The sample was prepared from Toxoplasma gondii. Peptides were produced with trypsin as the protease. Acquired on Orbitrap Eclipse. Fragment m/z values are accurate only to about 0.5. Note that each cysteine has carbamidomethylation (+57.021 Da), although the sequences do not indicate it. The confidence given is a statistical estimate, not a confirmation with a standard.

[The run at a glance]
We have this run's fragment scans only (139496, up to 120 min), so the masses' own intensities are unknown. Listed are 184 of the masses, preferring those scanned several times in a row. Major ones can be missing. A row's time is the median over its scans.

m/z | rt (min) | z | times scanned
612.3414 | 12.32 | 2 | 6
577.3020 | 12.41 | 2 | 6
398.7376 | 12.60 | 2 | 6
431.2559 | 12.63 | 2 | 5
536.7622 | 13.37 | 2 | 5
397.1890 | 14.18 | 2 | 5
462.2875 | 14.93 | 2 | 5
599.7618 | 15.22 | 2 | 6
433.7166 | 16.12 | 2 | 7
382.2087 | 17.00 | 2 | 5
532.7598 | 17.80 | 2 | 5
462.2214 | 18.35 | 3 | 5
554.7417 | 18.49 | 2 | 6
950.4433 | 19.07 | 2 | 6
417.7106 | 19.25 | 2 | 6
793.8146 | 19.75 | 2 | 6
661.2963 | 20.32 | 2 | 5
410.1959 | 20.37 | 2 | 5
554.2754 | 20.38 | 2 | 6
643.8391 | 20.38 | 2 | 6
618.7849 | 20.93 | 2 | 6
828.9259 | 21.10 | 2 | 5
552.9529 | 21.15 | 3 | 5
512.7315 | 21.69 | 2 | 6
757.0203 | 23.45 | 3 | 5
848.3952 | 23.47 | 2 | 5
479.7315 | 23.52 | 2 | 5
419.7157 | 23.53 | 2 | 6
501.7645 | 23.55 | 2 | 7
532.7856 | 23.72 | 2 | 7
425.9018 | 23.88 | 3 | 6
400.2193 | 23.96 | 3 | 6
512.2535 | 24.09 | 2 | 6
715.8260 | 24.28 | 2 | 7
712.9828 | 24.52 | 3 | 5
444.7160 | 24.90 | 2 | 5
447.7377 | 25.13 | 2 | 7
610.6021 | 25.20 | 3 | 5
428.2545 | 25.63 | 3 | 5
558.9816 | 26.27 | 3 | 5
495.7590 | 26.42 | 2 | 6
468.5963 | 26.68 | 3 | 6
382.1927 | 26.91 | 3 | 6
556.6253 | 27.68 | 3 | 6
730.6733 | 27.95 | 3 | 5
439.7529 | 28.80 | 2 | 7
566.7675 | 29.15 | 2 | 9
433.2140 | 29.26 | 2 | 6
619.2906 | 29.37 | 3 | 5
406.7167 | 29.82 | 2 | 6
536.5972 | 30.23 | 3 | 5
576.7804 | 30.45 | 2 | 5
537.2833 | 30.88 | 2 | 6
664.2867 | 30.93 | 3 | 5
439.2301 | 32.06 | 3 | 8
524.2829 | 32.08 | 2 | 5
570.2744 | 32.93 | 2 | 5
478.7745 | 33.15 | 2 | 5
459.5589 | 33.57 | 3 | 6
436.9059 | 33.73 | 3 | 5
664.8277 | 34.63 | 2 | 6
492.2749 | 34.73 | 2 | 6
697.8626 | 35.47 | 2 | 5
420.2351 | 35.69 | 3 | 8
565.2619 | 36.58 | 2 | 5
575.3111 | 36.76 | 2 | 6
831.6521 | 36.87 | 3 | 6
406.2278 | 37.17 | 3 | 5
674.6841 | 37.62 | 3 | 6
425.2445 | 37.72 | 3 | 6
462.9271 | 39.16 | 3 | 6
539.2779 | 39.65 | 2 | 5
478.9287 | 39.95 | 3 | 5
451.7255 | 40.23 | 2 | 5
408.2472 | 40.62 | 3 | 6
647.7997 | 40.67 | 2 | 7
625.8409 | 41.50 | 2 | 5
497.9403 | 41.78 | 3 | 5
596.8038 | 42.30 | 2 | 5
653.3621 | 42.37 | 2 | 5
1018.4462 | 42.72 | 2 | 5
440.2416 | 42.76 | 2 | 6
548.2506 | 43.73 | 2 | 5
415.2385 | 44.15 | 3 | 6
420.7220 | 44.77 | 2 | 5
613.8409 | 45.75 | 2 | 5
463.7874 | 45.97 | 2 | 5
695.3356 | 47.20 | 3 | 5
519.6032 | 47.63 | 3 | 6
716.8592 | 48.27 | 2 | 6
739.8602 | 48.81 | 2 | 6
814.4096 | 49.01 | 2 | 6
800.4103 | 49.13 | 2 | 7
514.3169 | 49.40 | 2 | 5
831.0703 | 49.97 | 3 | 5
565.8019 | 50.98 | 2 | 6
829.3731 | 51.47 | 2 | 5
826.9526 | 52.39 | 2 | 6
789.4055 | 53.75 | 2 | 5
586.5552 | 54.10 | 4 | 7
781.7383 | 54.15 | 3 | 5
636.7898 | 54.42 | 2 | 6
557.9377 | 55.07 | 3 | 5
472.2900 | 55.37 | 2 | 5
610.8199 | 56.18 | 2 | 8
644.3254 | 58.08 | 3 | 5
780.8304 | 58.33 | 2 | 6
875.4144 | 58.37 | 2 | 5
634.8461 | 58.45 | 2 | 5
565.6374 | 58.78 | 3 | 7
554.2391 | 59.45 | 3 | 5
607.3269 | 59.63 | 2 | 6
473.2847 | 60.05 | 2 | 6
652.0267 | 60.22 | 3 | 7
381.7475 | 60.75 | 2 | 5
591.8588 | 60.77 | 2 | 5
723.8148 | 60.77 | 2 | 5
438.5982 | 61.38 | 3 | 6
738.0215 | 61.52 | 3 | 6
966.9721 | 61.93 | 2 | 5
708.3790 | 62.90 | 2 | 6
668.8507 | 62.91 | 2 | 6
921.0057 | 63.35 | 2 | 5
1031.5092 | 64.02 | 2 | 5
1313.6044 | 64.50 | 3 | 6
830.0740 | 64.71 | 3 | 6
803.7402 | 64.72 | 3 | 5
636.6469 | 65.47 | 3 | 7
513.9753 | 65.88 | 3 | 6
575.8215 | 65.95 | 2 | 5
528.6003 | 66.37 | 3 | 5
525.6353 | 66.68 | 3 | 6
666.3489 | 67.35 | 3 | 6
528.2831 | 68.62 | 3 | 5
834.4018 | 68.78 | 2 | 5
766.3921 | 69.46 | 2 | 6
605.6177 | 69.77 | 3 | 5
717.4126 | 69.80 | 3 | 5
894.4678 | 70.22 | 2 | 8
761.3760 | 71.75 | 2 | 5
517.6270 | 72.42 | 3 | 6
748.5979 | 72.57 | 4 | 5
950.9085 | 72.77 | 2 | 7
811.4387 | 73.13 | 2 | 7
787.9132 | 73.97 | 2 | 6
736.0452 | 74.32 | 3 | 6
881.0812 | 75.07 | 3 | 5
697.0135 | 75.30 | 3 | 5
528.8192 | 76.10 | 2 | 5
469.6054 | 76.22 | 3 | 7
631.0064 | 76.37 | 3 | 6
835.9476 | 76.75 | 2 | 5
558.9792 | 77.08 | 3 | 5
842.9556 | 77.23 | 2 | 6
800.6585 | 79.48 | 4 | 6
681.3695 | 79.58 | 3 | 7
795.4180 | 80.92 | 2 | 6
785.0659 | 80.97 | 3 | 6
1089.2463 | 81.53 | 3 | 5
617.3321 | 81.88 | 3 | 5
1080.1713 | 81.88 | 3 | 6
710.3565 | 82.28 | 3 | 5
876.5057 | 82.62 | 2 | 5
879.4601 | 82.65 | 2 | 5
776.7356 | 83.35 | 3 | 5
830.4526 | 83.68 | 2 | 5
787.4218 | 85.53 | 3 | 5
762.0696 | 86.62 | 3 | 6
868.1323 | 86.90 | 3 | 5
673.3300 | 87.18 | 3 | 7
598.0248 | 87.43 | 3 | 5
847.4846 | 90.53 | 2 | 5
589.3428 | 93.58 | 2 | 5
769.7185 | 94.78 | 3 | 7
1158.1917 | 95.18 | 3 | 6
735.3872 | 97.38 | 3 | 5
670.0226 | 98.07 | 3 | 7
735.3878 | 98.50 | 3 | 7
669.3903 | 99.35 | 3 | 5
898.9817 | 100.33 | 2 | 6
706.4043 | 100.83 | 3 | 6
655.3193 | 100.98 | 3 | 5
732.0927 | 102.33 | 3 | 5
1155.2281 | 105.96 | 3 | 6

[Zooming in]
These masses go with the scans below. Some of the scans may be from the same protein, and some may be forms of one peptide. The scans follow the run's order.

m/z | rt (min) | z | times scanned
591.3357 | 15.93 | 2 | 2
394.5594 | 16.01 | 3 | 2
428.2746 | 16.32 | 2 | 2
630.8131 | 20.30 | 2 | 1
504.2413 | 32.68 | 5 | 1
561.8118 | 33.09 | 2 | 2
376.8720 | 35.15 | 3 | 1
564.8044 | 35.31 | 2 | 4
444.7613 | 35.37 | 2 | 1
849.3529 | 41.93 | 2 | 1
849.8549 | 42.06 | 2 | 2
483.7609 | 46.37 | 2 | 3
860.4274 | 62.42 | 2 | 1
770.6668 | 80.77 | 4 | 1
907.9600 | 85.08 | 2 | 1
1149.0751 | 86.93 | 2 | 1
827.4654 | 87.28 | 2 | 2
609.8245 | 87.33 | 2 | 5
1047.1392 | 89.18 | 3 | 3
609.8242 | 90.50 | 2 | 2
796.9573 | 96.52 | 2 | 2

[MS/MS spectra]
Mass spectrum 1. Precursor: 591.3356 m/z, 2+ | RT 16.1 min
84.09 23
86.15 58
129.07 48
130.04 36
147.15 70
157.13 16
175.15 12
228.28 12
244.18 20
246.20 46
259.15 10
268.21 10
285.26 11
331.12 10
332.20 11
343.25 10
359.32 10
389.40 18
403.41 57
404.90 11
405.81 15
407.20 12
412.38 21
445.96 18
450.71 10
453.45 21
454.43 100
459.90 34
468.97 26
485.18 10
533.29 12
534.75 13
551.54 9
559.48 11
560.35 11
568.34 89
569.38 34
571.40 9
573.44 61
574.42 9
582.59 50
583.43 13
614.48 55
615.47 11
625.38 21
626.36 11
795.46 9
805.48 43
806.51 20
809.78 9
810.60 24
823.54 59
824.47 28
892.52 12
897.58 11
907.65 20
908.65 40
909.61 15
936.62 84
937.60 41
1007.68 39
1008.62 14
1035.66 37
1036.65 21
Fragment matches:
m/z 147.15: y1
m/z 246.20: y2
m/z 359.32: y3
m/z 614.48: y6
m/z 897.58: y9
m/z 285.26: b2
m/z 453.45: b4
m/z 568.34: b5
m/z 625.38: b6
m/z 823.54: b8
m/z 412.38: b8++
m/z 936.62: b9
m/z 468.97: b9++
m/z 1035.66: b10
m/z 228.28: y2-H2O
m/z 268.21: b2-NH3
m/z 805.48: b8-H2O
m/z 795.46: a8
m/z 129.07: a1 or y1-H2O
m/z 582.59: parent-H2O++
m/z 86.15: L/I immonium
m/z 569.38: b5 13C
m/z 615.47: y6 13C
m/z 626.36: b6 13C
m/z 806.51: b8-H2O 13C
m/z 824.47: b8 13C
m/z 937.60: b9 13C
m/z 1036.65: b10 13C
Candidate sequences: {"RQPADGPTLVK": "near certain, 99%"}
From: Uncharacterized protein (TGRH88_045860, A0A7J6K1I1)

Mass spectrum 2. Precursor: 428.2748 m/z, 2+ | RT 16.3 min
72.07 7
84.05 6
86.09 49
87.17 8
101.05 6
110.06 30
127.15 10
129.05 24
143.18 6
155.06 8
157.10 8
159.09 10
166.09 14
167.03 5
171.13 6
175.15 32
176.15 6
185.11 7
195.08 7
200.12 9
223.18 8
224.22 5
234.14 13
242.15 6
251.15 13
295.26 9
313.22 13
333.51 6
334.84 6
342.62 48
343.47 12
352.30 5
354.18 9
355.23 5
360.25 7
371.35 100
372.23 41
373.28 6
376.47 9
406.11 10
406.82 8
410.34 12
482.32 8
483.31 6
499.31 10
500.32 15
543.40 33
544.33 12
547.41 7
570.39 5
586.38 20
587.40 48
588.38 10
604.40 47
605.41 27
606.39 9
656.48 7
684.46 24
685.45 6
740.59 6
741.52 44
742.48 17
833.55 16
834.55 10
Fragment matches: nothing assigned
Candidate sequences: no reliable match

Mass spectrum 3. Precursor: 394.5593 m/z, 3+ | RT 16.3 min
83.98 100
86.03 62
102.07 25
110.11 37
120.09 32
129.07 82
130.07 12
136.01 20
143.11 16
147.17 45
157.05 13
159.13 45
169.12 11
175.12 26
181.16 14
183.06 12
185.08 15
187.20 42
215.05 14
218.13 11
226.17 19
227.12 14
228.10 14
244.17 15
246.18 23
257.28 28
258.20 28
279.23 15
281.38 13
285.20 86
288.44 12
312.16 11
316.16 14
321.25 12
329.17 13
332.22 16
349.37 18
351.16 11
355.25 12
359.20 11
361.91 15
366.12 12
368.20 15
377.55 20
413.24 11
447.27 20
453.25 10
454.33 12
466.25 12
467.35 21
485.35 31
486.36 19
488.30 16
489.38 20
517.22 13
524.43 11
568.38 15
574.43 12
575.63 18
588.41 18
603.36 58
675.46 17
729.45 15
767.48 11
The same neutral mass as scan 1, in a different charge state and at about the same time. The peaks in common include scan 1's b2, b4, b5, y1, y2 and y3.
Fragment matches:
m/z 147.17: y1
m/z 246.18: y2
m/z 359.20: y3
m/z 279.23: y5++
m/z 729.45: y7
m/z 285.20: b2
m/z 143.11: b2++
m/z 453.25: b4
m/z 568.38: b5
m/z 361.91: b7++
m/z 257.28: a2
m/z 129.07: a1 or y1-H2O
m/z 86.03: L/I immonium
Candidate sequences: {"RQPADGPTLVK": "near certain, 99%"}
From: Uncharacterized protein (TGRH88_045860, A0A7J6K1I1)

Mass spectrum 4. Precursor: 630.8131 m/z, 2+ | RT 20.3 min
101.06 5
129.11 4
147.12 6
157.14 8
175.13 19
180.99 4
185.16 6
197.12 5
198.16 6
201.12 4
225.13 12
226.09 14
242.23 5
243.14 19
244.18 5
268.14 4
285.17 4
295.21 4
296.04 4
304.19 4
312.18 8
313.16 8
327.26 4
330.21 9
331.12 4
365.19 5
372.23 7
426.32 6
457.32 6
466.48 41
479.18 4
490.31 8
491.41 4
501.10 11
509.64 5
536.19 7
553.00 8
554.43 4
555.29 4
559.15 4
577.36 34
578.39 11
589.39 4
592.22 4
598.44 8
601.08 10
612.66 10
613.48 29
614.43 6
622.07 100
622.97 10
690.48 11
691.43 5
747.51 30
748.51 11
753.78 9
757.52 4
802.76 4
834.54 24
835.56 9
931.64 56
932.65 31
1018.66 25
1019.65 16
Fragment matches:
m/z 175.13: y1
m/z 304.19: y2
m/z 490.31: y4
m/z 577.36: y5
m/z 690.48: y6
m/z 747.51: y7
m/z 834.54: y8
m/z 931.64: y9
m/z 466.48: y9++
m/z 1018.66: y10
m/z 243.14: b2
m/z 330.21: b3
m/z 157.14: y1-H2O
m/z 501.10: y10-H2O++
m/z 225.13: b2-H2O
m/z 226.09: b2-NH3
m/z 312.18: b3-H2O
m/z 622.07: parent-H2O++
m/z 578.39: y5 13C
m/z 691.43: y6 13C
m/z 748.51: y7 13C
m/z 835.56: y8 13C
m/z 932.65: y9 13C
m/z 1019.65: y10 13C
Candidate sequences: {"QNSPSGLSSVER": "near certain, 99%"}
From: Uncharacterized protein (TGRH88_045860, A0A7J6K1I1)

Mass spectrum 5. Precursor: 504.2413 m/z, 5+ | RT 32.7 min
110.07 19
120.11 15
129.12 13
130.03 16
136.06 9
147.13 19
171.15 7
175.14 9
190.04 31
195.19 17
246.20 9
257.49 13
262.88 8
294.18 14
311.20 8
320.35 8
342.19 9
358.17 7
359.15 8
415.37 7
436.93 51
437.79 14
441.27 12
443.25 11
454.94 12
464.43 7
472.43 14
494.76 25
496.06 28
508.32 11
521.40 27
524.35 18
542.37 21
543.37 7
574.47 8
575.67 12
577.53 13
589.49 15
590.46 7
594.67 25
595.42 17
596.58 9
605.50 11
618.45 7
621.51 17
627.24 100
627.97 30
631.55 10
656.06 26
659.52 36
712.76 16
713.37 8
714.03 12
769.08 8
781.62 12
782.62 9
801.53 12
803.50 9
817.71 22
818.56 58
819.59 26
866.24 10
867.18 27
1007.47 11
Fragment matches: nothing assigned
Candidate sequences: none found

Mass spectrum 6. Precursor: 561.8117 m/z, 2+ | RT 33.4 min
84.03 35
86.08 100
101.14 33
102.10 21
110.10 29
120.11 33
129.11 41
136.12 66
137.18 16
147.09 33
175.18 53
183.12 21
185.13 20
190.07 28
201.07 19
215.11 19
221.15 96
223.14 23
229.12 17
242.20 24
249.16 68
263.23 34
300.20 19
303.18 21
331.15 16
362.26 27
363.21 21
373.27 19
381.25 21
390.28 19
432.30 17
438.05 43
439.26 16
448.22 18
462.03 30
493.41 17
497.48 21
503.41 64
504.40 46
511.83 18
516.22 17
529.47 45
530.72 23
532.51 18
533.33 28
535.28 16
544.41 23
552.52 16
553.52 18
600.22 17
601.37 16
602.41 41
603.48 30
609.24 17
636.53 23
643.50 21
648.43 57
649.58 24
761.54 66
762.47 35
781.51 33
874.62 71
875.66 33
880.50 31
Fragment matches:
m/z 175.18: y1
m/z 303.18: y2
m/z 432.30: y3
m/z 533.33: y4
m/z 648.43: y5
m/z 761.54: y6
m/z 381.25: y6++
m/z 874.62: y7
m/z 438.05: y7++
m/z 249.16: b2
m/z 362.26: b3
m/z 221.15: a2
m/z 86.08: L/I immonium
m/z 120.11: F immonium
m/z 649.58: y5 13C
m/z 762.47: y6 13C
m/z 875.66: y7 13C
Candidate sequences: {"TFLLDTEKR": "near certain, 99%"}
From: Uncharacterized protein (TGRH88_045860, A0A7J6K1I1)

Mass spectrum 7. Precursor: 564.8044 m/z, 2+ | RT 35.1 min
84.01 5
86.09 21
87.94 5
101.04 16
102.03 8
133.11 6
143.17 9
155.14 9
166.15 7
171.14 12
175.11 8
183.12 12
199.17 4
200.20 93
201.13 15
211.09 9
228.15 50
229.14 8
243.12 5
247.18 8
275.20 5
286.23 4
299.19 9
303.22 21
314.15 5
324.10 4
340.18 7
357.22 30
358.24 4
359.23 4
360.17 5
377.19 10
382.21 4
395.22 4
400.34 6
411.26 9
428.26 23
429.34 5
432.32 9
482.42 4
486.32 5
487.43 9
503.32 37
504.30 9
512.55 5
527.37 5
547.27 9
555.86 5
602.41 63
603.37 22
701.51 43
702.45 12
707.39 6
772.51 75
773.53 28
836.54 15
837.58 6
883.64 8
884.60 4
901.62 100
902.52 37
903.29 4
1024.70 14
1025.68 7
Fragment matches:
m/z 175.11: y1
m/z 303.22: y2
m/z 432.32: y3
m/z 503.32: y4
m/z 602.41: y5
m/z 701.51: y6
m/z 772.51: y7
m/z 901.62: y8
m/z 228.15: b2
m/z 357.22: b3
m/z 428.26: b4
m/z 527.37: b5
m/z 286.23: y2-NH3
m/z 486.32: y4-NH3
m/z 211.09: b2-NH3
m/z 340.18: b3-NH3
m/z 411.26: b4-NH3
m/z 200.20: a2
m/z 400.34: a4
m/z 555.86: parent-H2O++
m/z 86.09: L/I immonium
m/z 358.24: b3 13C
m/z 429.34: b4 13C
m/z 504.30: y4 13C
m/z 603.37: y5 13C
m/z 702.45: y6 13C
m/z 773.53: y7 13C
m/z 902.52: y8 13C
Candidate sequences: {"NLEAVVAEQR": "near certain, 99%"}
From: Uncharacterized protein (TGRH88_045860, A0A7J6K1I1)

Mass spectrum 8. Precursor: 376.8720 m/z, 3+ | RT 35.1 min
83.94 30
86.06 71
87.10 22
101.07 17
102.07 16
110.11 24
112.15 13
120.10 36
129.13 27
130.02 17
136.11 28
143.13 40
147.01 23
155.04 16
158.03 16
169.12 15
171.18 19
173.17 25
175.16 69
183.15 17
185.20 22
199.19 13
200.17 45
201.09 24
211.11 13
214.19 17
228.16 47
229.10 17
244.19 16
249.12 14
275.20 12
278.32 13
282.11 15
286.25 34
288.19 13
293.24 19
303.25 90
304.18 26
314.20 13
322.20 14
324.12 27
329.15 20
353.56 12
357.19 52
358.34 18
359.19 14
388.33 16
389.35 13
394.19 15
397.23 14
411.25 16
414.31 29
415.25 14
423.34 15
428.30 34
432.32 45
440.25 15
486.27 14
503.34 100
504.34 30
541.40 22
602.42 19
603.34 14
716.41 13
Same neutral mass as scan 7, at another charge and at about the same time. Shared peaks include that scan's b2, b3, b4, y1, y2, y3, y4 and y5.
Fragment matches:
m/z 175.16: y1
m/z 303.25: y2
m/z 432.32: y3
m/z 503.34: y4
m/z 602.42: y5
m/z 228.16: b2
m/z 357.19: b3
m/z 428.30: b4
m/z 286.25: y2-NH3
m/z 486.27: y4-NH3
m/z 411.25: b4-NH3
m/z 200.17: a2
m/z 86.06: L/I immonium
m/z 358.34: b3 13C
m/z 504.34: y4 13C
Candidate sequences: {"NLEAVVAEQR": "near certain, 99%"}
From: Uncharacterized protein (TGRH88_045860, A0A7J6K1I1)

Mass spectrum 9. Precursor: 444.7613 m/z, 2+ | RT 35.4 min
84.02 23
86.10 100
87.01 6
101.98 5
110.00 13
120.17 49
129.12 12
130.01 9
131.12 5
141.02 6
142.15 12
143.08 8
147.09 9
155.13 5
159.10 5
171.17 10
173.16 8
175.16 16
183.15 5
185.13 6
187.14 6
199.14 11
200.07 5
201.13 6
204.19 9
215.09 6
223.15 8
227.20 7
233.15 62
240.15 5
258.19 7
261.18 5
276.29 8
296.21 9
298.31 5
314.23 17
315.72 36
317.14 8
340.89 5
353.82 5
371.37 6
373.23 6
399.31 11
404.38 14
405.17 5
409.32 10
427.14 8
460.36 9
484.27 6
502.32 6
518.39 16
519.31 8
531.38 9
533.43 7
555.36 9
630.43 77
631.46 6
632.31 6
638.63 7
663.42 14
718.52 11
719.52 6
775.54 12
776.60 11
Fragment matches:
m/z 175.16: y1
m/z 276.29: y2
m/z 518.39: y4
m/z 718.52: y6
m/z 775.54: y7
m/z 171.17: b2
m/z 371.37: b4
m/z 240.15: b3-H2O
m/z 719.52: y6 13C
Candidate sequences: {"LGSLLETR": "near certain, 99%"}
From: WDR8 protein isoform 3 family protein (TGME49_216980, S8EX01)

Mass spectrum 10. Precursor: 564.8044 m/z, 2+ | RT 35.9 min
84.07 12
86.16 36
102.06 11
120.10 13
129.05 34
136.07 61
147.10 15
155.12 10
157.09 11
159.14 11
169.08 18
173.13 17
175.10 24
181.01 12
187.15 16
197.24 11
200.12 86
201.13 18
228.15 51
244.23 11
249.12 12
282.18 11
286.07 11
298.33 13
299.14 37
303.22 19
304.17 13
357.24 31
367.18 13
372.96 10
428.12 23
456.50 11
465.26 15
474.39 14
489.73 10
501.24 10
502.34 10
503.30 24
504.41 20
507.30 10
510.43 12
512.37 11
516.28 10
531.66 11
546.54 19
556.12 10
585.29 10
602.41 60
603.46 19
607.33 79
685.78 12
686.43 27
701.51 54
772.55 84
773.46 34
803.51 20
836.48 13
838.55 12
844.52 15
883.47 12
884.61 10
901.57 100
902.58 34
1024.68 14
The same precursor as scan 7. The peaks in common include scan 7's b4, y1, y2, y4, y5, y6, y7 and y8.
Fragment matches:
m/z 175.10: y1
m/z 303.22: y2
m/z 503.30: y4
m/z 602.41: y5
m/z 701.51: y6
m/z 772.55: y7
m/z 901.57: y8
m/z 228.15: b2
m/z 357.24: b3
m/z 428.12: b4
m/z 157.09: y1-H2O
m/z 883.47: y8-H2O
m/z 200.12: a2
m/z 556.12: parent-H2O++
m/z 86.16: L/I immonium
m/z 603.46: y5 13C
m/z 773.46: y7 13C
m/z 902.58: y8 13C
Candidate sequences: {"NLEAVVAEQR": "near certain, 99%"}
From: Uncharacterized protein (TGRH88_045860, A0A7J6K1I1)

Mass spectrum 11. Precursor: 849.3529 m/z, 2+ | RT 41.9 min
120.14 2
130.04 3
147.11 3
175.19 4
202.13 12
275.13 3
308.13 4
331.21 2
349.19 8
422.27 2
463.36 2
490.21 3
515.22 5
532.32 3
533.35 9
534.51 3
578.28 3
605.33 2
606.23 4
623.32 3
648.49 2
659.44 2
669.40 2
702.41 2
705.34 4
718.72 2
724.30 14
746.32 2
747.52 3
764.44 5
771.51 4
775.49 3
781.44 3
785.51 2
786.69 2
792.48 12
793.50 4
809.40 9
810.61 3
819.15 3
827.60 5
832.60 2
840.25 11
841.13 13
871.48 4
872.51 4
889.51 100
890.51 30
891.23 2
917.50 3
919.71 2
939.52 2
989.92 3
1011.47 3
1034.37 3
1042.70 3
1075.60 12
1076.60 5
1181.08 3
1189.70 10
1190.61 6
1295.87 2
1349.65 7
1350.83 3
Fragment matches:
m/z 175.19: y1
m/z 533.35: y4
m/z 648.49: y5
m/z 705.34: y6
m/z 792.48: y7
m/z 889.51: y8
m/z 1075.60: y9
m/z 1189.70: y10
m/z 1349.65: y11
m/z 202.13: b2
m/z 349.19: b3
m/z 623.32: b5
m/z 809.40: b6
m/z 775.49: y7-NH3
m/z 871.48: y8-H2O
m/z 872.51: y8-NH3
m/z 331.21: b3-H2O
m/z 605.33: b5-H2O
m/z 606.23: b5-NH3
m/z 781.44: a6
m/z 840.25: parent-H2O++
m/z 120.14: F immonium
m/z 534.51: y4 13C
m/z 793.50: y7 13C
m/z 890.51: y8 13C
m/z 1076.60: y9 13C
m/z 1190.61: y10 13C
m/z 1350.83: y11 13C
Candidate sequences: {"SNFCNWPSGDTQER": "near certain, 99%"}
From: Uncharacterized protein (TGRH88_045860, A0A7J6K1I1)

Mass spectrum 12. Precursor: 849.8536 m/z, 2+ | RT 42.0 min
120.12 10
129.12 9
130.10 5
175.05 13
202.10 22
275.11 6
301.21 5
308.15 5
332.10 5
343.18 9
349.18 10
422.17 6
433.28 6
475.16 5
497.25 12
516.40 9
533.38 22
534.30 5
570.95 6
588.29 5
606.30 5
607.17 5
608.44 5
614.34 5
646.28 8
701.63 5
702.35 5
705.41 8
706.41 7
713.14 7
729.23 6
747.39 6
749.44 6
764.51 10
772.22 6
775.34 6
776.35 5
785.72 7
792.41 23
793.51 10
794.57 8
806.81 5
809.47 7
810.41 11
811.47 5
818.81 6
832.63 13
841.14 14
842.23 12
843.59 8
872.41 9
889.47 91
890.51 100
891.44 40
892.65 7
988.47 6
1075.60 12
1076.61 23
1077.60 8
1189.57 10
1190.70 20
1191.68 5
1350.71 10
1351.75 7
Fragment matches:
m/z 175.05: y1
m/z 533.38: y4
m/z 705.41: y6
m/z 792.41: y7
m/z 889.47: y8
m/z 1075.60: y9
m/z 1189.57: y10
m/z 202.10: b2
m/z 349.18: b3
m/z 809.47: b6
m/z 775.34: y7-NH3
m/z 872.41: y8-NH3
m/z 332.10: b3-NH3
m/z 606.30: b5-NH3
m/z 120.12: F immonium
m/z 534.30: y4 13C
m/z 793.51: y7 13C
Candidate sequences: {"SNFCNWPSGDTQER picked at isotope +1": "very likely, 90%", "SNFCN[+0.9840]WPSGDTQER": "long shot, 5%"}
Deamidation and a 13C precursor both add about 1 Da.
From: Uncharacterized protein (TGRH88_045860, A0A7J6K1I1)

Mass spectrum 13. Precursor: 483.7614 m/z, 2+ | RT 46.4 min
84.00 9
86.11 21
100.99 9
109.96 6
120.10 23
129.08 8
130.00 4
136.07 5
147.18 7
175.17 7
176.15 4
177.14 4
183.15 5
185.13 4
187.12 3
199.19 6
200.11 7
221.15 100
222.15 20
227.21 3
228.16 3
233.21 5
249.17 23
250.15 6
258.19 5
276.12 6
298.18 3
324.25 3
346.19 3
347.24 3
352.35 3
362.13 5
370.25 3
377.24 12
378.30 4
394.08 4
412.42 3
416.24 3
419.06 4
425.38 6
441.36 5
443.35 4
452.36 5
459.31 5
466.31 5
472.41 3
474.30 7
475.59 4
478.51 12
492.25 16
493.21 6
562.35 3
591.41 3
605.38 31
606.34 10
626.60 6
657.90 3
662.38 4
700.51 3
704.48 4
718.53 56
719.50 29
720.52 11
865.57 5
Compared with scan 6, the neutral mass is about 156.10 Da lighter. The peaks in common include scan 6's b2. Shifted by that mass: scan 6's y2 to 147.18 (y1 here), y3 to 276.12 (y2 here), y4 to 377.24 (y3 here), y5 to 492.25 (y4 here), y6 to 605.38 (y5 here).
Fragment matches:
m/z 147.18: y1
m/z 276.12: y2
m/z 377.24: y3
m/z 492.25: y4
m/z 605.38: y5
m/z 718.53: y6
m/z 865.57: y7
m/z 249.17: b2
m/z 258.19: y2-H2O
m/z 474.30: y4-H2O
m/z 700.51: y6-H2O
m/z 221.15: a2
m/z 562.35: a5
m/z 86.11: L/I immonium
m/z 120.10: F immonium
m/z 493.21: y4 13C
m/z 606.34: y5 13C
m/z 719.50: y6 13C
Candidate sequences: {"TFLLDTEK": "near certain, 99%"}
From: Uncharacterized protein (TGRH88_045860, A0A7J6K1I1)

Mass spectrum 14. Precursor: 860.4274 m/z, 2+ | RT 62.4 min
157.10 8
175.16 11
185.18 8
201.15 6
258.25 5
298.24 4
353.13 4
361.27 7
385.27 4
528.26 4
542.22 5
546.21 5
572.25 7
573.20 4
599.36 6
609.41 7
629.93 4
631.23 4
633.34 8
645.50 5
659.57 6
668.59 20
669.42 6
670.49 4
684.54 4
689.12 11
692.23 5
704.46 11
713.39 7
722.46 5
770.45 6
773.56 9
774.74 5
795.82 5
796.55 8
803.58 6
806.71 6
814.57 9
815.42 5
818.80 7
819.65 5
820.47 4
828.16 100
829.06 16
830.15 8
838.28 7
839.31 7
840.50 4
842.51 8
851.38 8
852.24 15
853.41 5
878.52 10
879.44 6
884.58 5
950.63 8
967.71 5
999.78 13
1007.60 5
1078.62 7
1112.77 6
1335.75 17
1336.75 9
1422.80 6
Fragment matches:
m/z 175.16: y1
m/z 546.21: y4
m/z 633.34: y5
m/z 704.46: y6
m/z 803.58: y7
m/z 950.63: y8
m/z 1078.62: y10
m/z 1335.75: y12
m/z 668.59: y12++
m/z 1422.80: y13
m/z 185.18: b2
m/z 298.24: b3
m/z 385.27: b4
m/z 770.45: b8
m/z 528.26: y4-H2O
m/z 1336.75: y12 13C
Candidate sequences: {"ALLSPCGAFVASQNER": "near certain, 98%"}
From: WDR8 protein isoform 3 family protein (TGME49_216980, S8EX01)

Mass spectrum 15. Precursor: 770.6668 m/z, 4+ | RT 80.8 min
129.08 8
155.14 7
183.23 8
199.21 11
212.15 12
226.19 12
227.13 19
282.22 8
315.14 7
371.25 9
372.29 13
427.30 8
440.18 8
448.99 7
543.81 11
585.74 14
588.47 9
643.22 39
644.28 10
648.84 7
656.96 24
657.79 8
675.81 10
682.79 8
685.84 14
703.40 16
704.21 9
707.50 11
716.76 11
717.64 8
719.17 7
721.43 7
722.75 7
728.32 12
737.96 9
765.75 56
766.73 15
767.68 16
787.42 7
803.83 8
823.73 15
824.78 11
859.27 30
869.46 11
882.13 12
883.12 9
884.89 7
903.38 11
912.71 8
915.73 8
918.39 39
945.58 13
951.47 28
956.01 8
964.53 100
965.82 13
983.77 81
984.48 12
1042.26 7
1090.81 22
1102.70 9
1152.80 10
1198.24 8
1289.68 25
Fragment matches:
m/z 869.46: y8
m/z 984.48: y9
m/z 585.74: y11++
m/z 685.84: y13++
m/z 767.68: y14++
m/z 823.73: y15++
m/z 859.27: y16++
m/z 964.53: y18++
m/z 643.22: y18+++
m/z 227.13: b2
m/z 427.30: b4
m/z 1152.80: b11
m/z 129.08: y1-H2O
m/z 983.77: y28-H2O+++
m/z 199.21: a2
Candidate sequences: {"LLVTPCSQPGVPLALYLSSVN[+0.9840]RPAHSSSK": "toss-up, 55%", "LLVTPCSQPGVPLALYLSSVNRPAHSSSK picked at isotope +1": "long shot, 35%"}
Deamidation and a 13C precursor both add about 1 Da.
From: Uncharacterized protein (TGRH88_045860, A0A7J6K1I1)

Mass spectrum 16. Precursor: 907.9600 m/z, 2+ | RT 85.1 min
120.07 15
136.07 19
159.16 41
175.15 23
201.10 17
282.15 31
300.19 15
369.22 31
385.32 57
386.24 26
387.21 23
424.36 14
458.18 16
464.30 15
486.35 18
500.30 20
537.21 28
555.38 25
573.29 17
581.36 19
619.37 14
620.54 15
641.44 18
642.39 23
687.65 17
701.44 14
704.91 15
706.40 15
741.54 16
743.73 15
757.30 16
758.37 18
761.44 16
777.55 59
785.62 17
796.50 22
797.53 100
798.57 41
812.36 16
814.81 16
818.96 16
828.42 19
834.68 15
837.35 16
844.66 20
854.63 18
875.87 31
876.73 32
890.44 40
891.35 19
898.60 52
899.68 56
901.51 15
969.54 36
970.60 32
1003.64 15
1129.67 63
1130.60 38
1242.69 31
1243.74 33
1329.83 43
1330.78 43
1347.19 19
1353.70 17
Fragment matches:
m/z 175.15: y1
m/z 385.32: y3
m/z 500.30: y4
m/z 797.53: y7
m/z 898.60: y8
m/z 969.54: y9
m/z 1129.67: y10
m/z 1242.69: y11
m/z 1329.83: y12
m/z 758.37: y13++
m/z 201.10: b2
m/z 300.19: b3
m/z 486.35: b4
m/z 573.29: b5
m/z 282.15: b3-H2O
m/z 555.38: b5-H2O
m/z 828.42: b7-H2O
m/z 159.16: W immonium
m/z 798.57: y7 13C
m/z 1130.60: y10 13C
m/z 1330.78: y12 13C
Candidate sequences: {"LSVWSLCATPAEDPLR": "near certain, 99%"}
From: WDR8 protein isoform 3 family protein (TGME49_216980, S8EX01)

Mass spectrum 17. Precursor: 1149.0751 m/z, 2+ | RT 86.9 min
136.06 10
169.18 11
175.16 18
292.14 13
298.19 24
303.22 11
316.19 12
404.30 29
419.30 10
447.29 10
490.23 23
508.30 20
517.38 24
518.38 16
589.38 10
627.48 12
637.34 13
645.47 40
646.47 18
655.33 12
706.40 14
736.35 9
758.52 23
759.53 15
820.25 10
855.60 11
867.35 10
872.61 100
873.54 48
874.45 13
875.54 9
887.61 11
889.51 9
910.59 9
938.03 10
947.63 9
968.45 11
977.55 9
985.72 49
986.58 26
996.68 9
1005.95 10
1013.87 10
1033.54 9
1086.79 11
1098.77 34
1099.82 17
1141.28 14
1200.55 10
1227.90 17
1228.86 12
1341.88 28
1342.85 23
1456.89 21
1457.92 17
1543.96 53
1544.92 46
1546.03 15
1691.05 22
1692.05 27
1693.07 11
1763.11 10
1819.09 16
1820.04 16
Fragment matches:
m/z 175.16: y1
m/z 303.22: y2
m/z 404.30: y3
m/z 517.38: y4
m/z 645.47: y5
m/z 758.52: y6
m/z 872.61: y7
m/z 985.72: y8
m/z 1098.77: y9
m/z 1227.90: y10
m/z 1341.88: y11
m/z 1456.89: y12
m/z 1543.96: y13
m/z 1691.05: y14
m/z 1819.09: y16
m/z 316.19: b3
m/z 627.48: y5-H2O
m/z 855.60: y7-NH3
m/z 169.18: b2-H2O
m/z 298.19: b3-H2O
m/z 589.38: b6-H2O
m/z 736.35: b7-H2O
m/z 508.30: a5
m/z 136.06: Y immonium
m/z 646.47: y5 13C
m/z 873.54: y7 13C
m/z 986.58: y8 13C
m/z 1228.86: y10 13C
m/z 1342.85: y11 13C
m/z 1457.92: y12 13C
m/z 1544.92: y13 13C
m/z 1692.05: y14 13C
m/z 1820.04: y16 13C
Candidate sequences: {"VSEYGAFSDNELINLQLTQR": "near certain, 99%"}
From: Uncharacterized protein (TGRH88_045860, A0A7J6K1I1)

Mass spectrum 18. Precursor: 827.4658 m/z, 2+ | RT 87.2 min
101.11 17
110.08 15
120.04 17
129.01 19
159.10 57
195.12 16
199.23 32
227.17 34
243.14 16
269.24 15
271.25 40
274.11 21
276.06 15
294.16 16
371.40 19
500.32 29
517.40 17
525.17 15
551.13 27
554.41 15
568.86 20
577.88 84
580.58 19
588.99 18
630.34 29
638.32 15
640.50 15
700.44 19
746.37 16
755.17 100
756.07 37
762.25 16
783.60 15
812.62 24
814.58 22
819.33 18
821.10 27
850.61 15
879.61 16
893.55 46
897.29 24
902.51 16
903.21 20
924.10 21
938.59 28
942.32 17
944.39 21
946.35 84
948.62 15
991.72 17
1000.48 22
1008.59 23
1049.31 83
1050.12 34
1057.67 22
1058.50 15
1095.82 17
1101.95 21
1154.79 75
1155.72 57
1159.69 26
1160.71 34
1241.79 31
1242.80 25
Fragment matches:
m/z 276.06: y2
m/z 517.40: y4
m/z 630.34: y5
m/z 814.58: y7
m/z 1000.48: y9
m/z 1057.67: y10
m/z 1154.79: y11
m/z 577.88: y11++
m/z 1241.79: y12
m/z 227.17: b2
m/z 500.32: b4
m/z 893.55: b9-H2O
m/z 199.23: a2
m/z 159.10: W immonium
m/z 1058.50: y10 13C
m/z 1155.72: y11 13C
m/z 1242.80: y12 13C
Candidate sequences: {"LLWSPGGEALLLQEK": "near certain, 99%"}
From: WDR8 protein isoform 3 family protein (TGME49_216980, S8EX01)

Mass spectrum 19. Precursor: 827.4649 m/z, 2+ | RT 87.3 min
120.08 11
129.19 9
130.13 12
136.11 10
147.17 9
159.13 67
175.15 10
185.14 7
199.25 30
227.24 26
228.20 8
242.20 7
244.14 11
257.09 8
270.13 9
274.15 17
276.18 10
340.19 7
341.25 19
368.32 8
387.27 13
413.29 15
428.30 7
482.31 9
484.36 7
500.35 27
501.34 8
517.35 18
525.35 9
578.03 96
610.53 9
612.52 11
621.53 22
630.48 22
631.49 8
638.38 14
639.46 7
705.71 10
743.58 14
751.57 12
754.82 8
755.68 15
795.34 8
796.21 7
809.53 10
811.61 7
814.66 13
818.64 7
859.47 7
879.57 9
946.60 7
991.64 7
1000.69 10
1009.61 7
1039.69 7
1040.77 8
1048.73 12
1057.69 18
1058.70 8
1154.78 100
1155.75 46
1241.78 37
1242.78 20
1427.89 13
Same precursor as scan 18 and at about the same time. The peaks in common include that scan's y4, y5, y7, y9, y10, y11, y11++ and y12.
Fragment matches:
m/z 147.17: y1
m/z 276.18: y2
m/z 517.35: y4
m/z 630.48: y5
m/z 743.58: y6
m/z 814.66: y7
m/z 1000.69: y9
m/z 1057.69: y10
m/z 1154.78: y11
m/z 578.03: y11++
m/z 1241.78: y12
m/z 621.53: y12++
m/z 1427.89: y13
m/z 227.24: b2
m/z 413.29: b3
m/z 500.35: b4
m/z 129.19: y1-H2O
m/z 387.27: y3-NH3
m/z 1039.69: y10-H2O
m/z 1040.77: y10-NH3
m/z 705.71: y13-H2O++
m/z 482.31: b4-H2O
m/z 199.25: a2
m/z 612.52: y5-H2O or y12-H2O++
m/z 818.64: parent-H2O++
m/z 159.13: W immonium
m/z 501.34: b4 13C
m/z 631.49: y5 13C
m/z 1058.70: y10 13C
m/z 1155.75: y11 13C
m/z 1242.78: y12 13C
Candidate sequences: {"LLWSPGGEALLLQEK": "near certain, 99%"}
From: WDR8 protein isoform 3 family protein (TGME49_216980, S8EX01)

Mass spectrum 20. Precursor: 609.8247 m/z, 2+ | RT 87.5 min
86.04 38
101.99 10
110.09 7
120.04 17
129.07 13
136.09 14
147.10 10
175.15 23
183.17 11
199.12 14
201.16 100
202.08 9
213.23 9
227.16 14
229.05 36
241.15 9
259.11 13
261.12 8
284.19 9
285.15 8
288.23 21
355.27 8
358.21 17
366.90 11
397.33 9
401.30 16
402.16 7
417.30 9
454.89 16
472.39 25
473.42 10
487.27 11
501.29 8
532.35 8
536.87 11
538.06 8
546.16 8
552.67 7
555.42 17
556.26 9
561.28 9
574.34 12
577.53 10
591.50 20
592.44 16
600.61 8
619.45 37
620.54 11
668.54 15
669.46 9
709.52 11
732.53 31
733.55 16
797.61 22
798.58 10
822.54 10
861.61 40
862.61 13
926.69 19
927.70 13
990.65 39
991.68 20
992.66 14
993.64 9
Fragment matches:
m/z 175.15: y1
m/z 288.23: y2
m/z 401.30: y3
m/z 472.39: y4
m/z 619.45: y5
m/z 732.53: y6
m/z 366.90: y6++
m/z 861.61: y7
m/z 990.65: y8
m/z 552.67: y9++
m/z 229.05: b2
m/z 358.21: b3
m/z 487.27: b4
m/z 201.16: a2
m/z 86.04: L/I immonium
m/z 473.42: y4 13C
m/z 620.54: y5 13C
m/z 733.55: y6 13C
m/z 862.61: y7 13C
m/z 991.68: y8 13C
Candidate sequences: {"DLEELM[+15.9949]ALIR": "near certain, 99%"}
From: Uncharacterized protein (TGRH88_045860, A0A7J6K1I1)

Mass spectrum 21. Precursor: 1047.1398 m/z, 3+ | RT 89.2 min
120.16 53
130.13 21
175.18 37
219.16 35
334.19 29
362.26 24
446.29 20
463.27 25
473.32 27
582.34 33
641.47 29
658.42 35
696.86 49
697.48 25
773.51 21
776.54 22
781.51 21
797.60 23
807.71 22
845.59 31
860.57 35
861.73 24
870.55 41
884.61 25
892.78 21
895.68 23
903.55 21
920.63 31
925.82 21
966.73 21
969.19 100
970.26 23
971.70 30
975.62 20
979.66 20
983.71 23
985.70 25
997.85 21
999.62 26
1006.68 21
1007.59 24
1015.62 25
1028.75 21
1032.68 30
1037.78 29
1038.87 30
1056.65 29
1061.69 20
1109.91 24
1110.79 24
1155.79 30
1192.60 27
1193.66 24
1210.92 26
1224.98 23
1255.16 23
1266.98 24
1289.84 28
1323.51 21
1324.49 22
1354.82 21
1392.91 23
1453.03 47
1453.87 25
Fragment matches:
m/z 175.18: y1
m/z 658.42: y5
m/z 773.51: y6
m/z 860.57: y7
m/z 975.62: y8
m/z 1032.68: y9
m/z 1192.60: y10
m/z 1289.84: y23++
m/z 334.19: b2
m/z 463.27: b3
m/z 641.47: y5-NH3
m/z 1015.62: y9-NH3
m/z 120.16: F immonium
m/z 861.73: y7 13C
m/z 1193.66: y10 13C
Candidate sequences: {"FWEVISDEHGIDPTGTYCGDSDLQLER": "very likely, 90%"}
From: Tubulin beta chain (P10878)

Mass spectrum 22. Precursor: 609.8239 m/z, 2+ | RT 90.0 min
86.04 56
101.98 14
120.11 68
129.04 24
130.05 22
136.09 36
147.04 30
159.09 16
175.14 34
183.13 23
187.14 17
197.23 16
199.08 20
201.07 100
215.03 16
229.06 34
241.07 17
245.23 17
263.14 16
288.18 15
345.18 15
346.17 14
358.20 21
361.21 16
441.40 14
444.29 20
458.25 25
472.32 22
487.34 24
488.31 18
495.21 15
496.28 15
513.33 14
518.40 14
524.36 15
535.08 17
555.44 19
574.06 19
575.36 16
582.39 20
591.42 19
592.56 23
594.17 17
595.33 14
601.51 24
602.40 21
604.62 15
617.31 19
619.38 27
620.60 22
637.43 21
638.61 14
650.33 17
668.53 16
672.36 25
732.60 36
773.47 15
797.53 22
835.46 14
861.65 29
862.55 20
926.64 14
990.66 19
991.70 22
Same precursor as scan 20, but 3 min later. Recurring here: that scan's b4, y1, y2, y4, y5, y6, y7 and y8.
Fragment matches:
m/z 175.14: y1
m/z 288.18: y2
m/z 472.32: y4
m/z 619.38: y5
m/z 732.60: y6
m/z 861.65: y7
m/z 990.66: y8
m/z 229.06: b2
m/z 358.20: b3
m/z 487.34: b4
m/z 582.39: b5-H2O
m/z 201.07: a2
m/z 86.04: L/I immonium
m/z 862.55: y7 13C
Candidate sequences: {"DLEELM[+15.9949]ALIR": "near certain, 99%"}
From: Uncharacterized protein (TGRH88_045860, A0A7J6K1I1)

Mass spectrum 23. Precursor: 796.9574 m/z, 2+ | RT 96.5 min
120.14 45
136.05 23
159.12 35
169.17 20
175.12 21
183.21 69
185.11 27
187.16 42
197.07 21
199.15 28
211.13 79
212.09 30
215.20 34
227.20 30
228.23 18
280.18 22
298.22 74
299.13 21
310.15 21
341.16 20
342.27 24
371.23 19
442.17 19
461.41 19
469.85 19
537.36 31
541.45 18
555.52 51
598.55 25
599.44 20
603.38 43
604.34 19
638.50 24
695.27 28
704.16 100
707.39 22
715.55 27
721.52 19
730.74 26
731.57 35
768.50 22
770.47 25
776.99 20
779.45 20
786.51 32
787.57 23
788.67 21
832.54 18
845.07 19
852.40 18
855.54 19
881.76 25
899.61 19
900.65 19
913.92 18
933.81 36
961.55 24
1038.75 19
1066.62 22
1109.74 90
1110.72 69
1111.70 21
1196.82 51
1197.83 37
Fragment matches:
m/z 342.27: y3
m/z 786.51: y7
m/z 899.61: y8
m/z 1109.74: y10
m/z 555.52: y10++
m/z 1196.82: y11
m/z 704.16: y13++
m/z 187.16: b2
m/z 731.57: b14++
m/z 227.20: y2-H2O
m/z 461.41: y4-H2O
m/z 768.50: y7-H2O
m/z 169.17: b2-H2O
m/z 159.12: a2
m/z 136.05: Y immonium
m/z 1110.72: y10 13C
m/z 1197.83: y11 13C
Candidate sequences: {"SVPLSPLLSGYHPLL": "near certain, 99%"}
From: Uncharacterized protein (TGME49_225870, S8G5V4)

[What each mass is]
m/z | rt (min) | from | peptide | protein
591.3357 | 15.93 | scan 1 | RQPADGPTLVK | Uncharacterized protein (A0A7J6K1I1)
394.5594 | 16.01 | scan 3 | RQPADGPTLVK | Uncharacterized protein (A0A7J6K1I1)
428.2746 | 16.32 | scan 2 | unknown | -
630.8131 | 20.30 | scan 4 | QNSPSGLSSVER | Uncharacterized protein (A0A7J6K1I1)
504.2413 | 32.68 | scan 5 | unknown | -
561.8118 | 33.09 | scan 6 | TFLLDTEKR | Uncharacterized protein (A0A7J6K1I1)
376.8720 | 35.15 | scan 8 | NLEAVVAEQR | Uncharacterized protein (A0A7J6K1I1)
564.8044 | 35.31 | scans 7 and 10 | NLEAVVAEQR | Uncharacterized protein (A0A7J6K1I1)
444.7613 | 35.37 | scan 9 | LGSLLETR | WDR8 protein isoform 3 family protein (S8EX01)
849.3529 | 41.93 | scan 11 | SNFCNWPSGDTQER | Uncharacterized protein (A0A7J6K1I1)
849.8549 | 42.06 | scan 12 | SNFCNWPSGDTQER picked at isotope +1 | Uncharacterized protein (A0A7J6K1I1)
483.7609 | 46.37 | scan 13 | TFLLDTEK | Uncharacterized protein (A0A7J6K1I1)
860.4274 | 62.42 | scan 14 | ALLSPCGAFVASQNER | WDR8 protein isoform 3 family protein (S8EX01)
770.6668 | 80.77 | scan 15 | LLVTPCSQPGVPLALYLSSVN[+0.9840]RPAHSSSK (uncertain) | Uncharacterized protein (A0A7J6K1I1)
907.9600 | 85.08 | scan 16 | LSVWSLCATPAEDPLR | WDR8 protein isoform 3 family protein (S8EX01)
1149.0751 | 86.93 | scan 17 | VSEYGAFSDNELINLQLTQR | Uncharacterized protein (A0A7J6K1I1)
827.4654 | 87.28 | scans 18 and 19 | LLWSPGGEALLLQEK | WDR8 protein isoform 3 family protein (S8EX01)
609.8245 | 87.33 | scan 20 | DLEELM[+15.9949]ALIR | Uncharacterized protein (A0A7J6K1I1)
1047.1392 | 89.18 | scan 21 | FWEVISDEHGIDPTGTYCGDSDLQLER | Tubulin beta chain (P10878)
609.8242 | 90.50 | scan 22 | DLEELM[+15.9949]ALIR | Uncharacterized protein (A0A7J6K1I1)
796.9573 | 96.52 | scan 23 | SVPLSPLLSGYHPLL | Uncharacterized protein (S8G5V4)

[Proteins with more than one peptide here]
- Scans 1, 3, 4, 6, 7, 8, 10, 11, 12, 13, 15, 17, 20 and 22: 9 peptides of Uncharacterized protein (TGRH88_045860, A0A7J6K1I1). These scans cover residues 15-25, 39-67, 80-105, 146-175, 191-200 and 221-229 of its 333 residues.
- Scans 9, 14, 16, 18 and 19: 4 peptides of WDR8 protein isoform 3 family protein (TGME49_216980, S8EX01). These scans cover residues 115-130, 401-408, 431-446 and 520-534 of its 556 residues.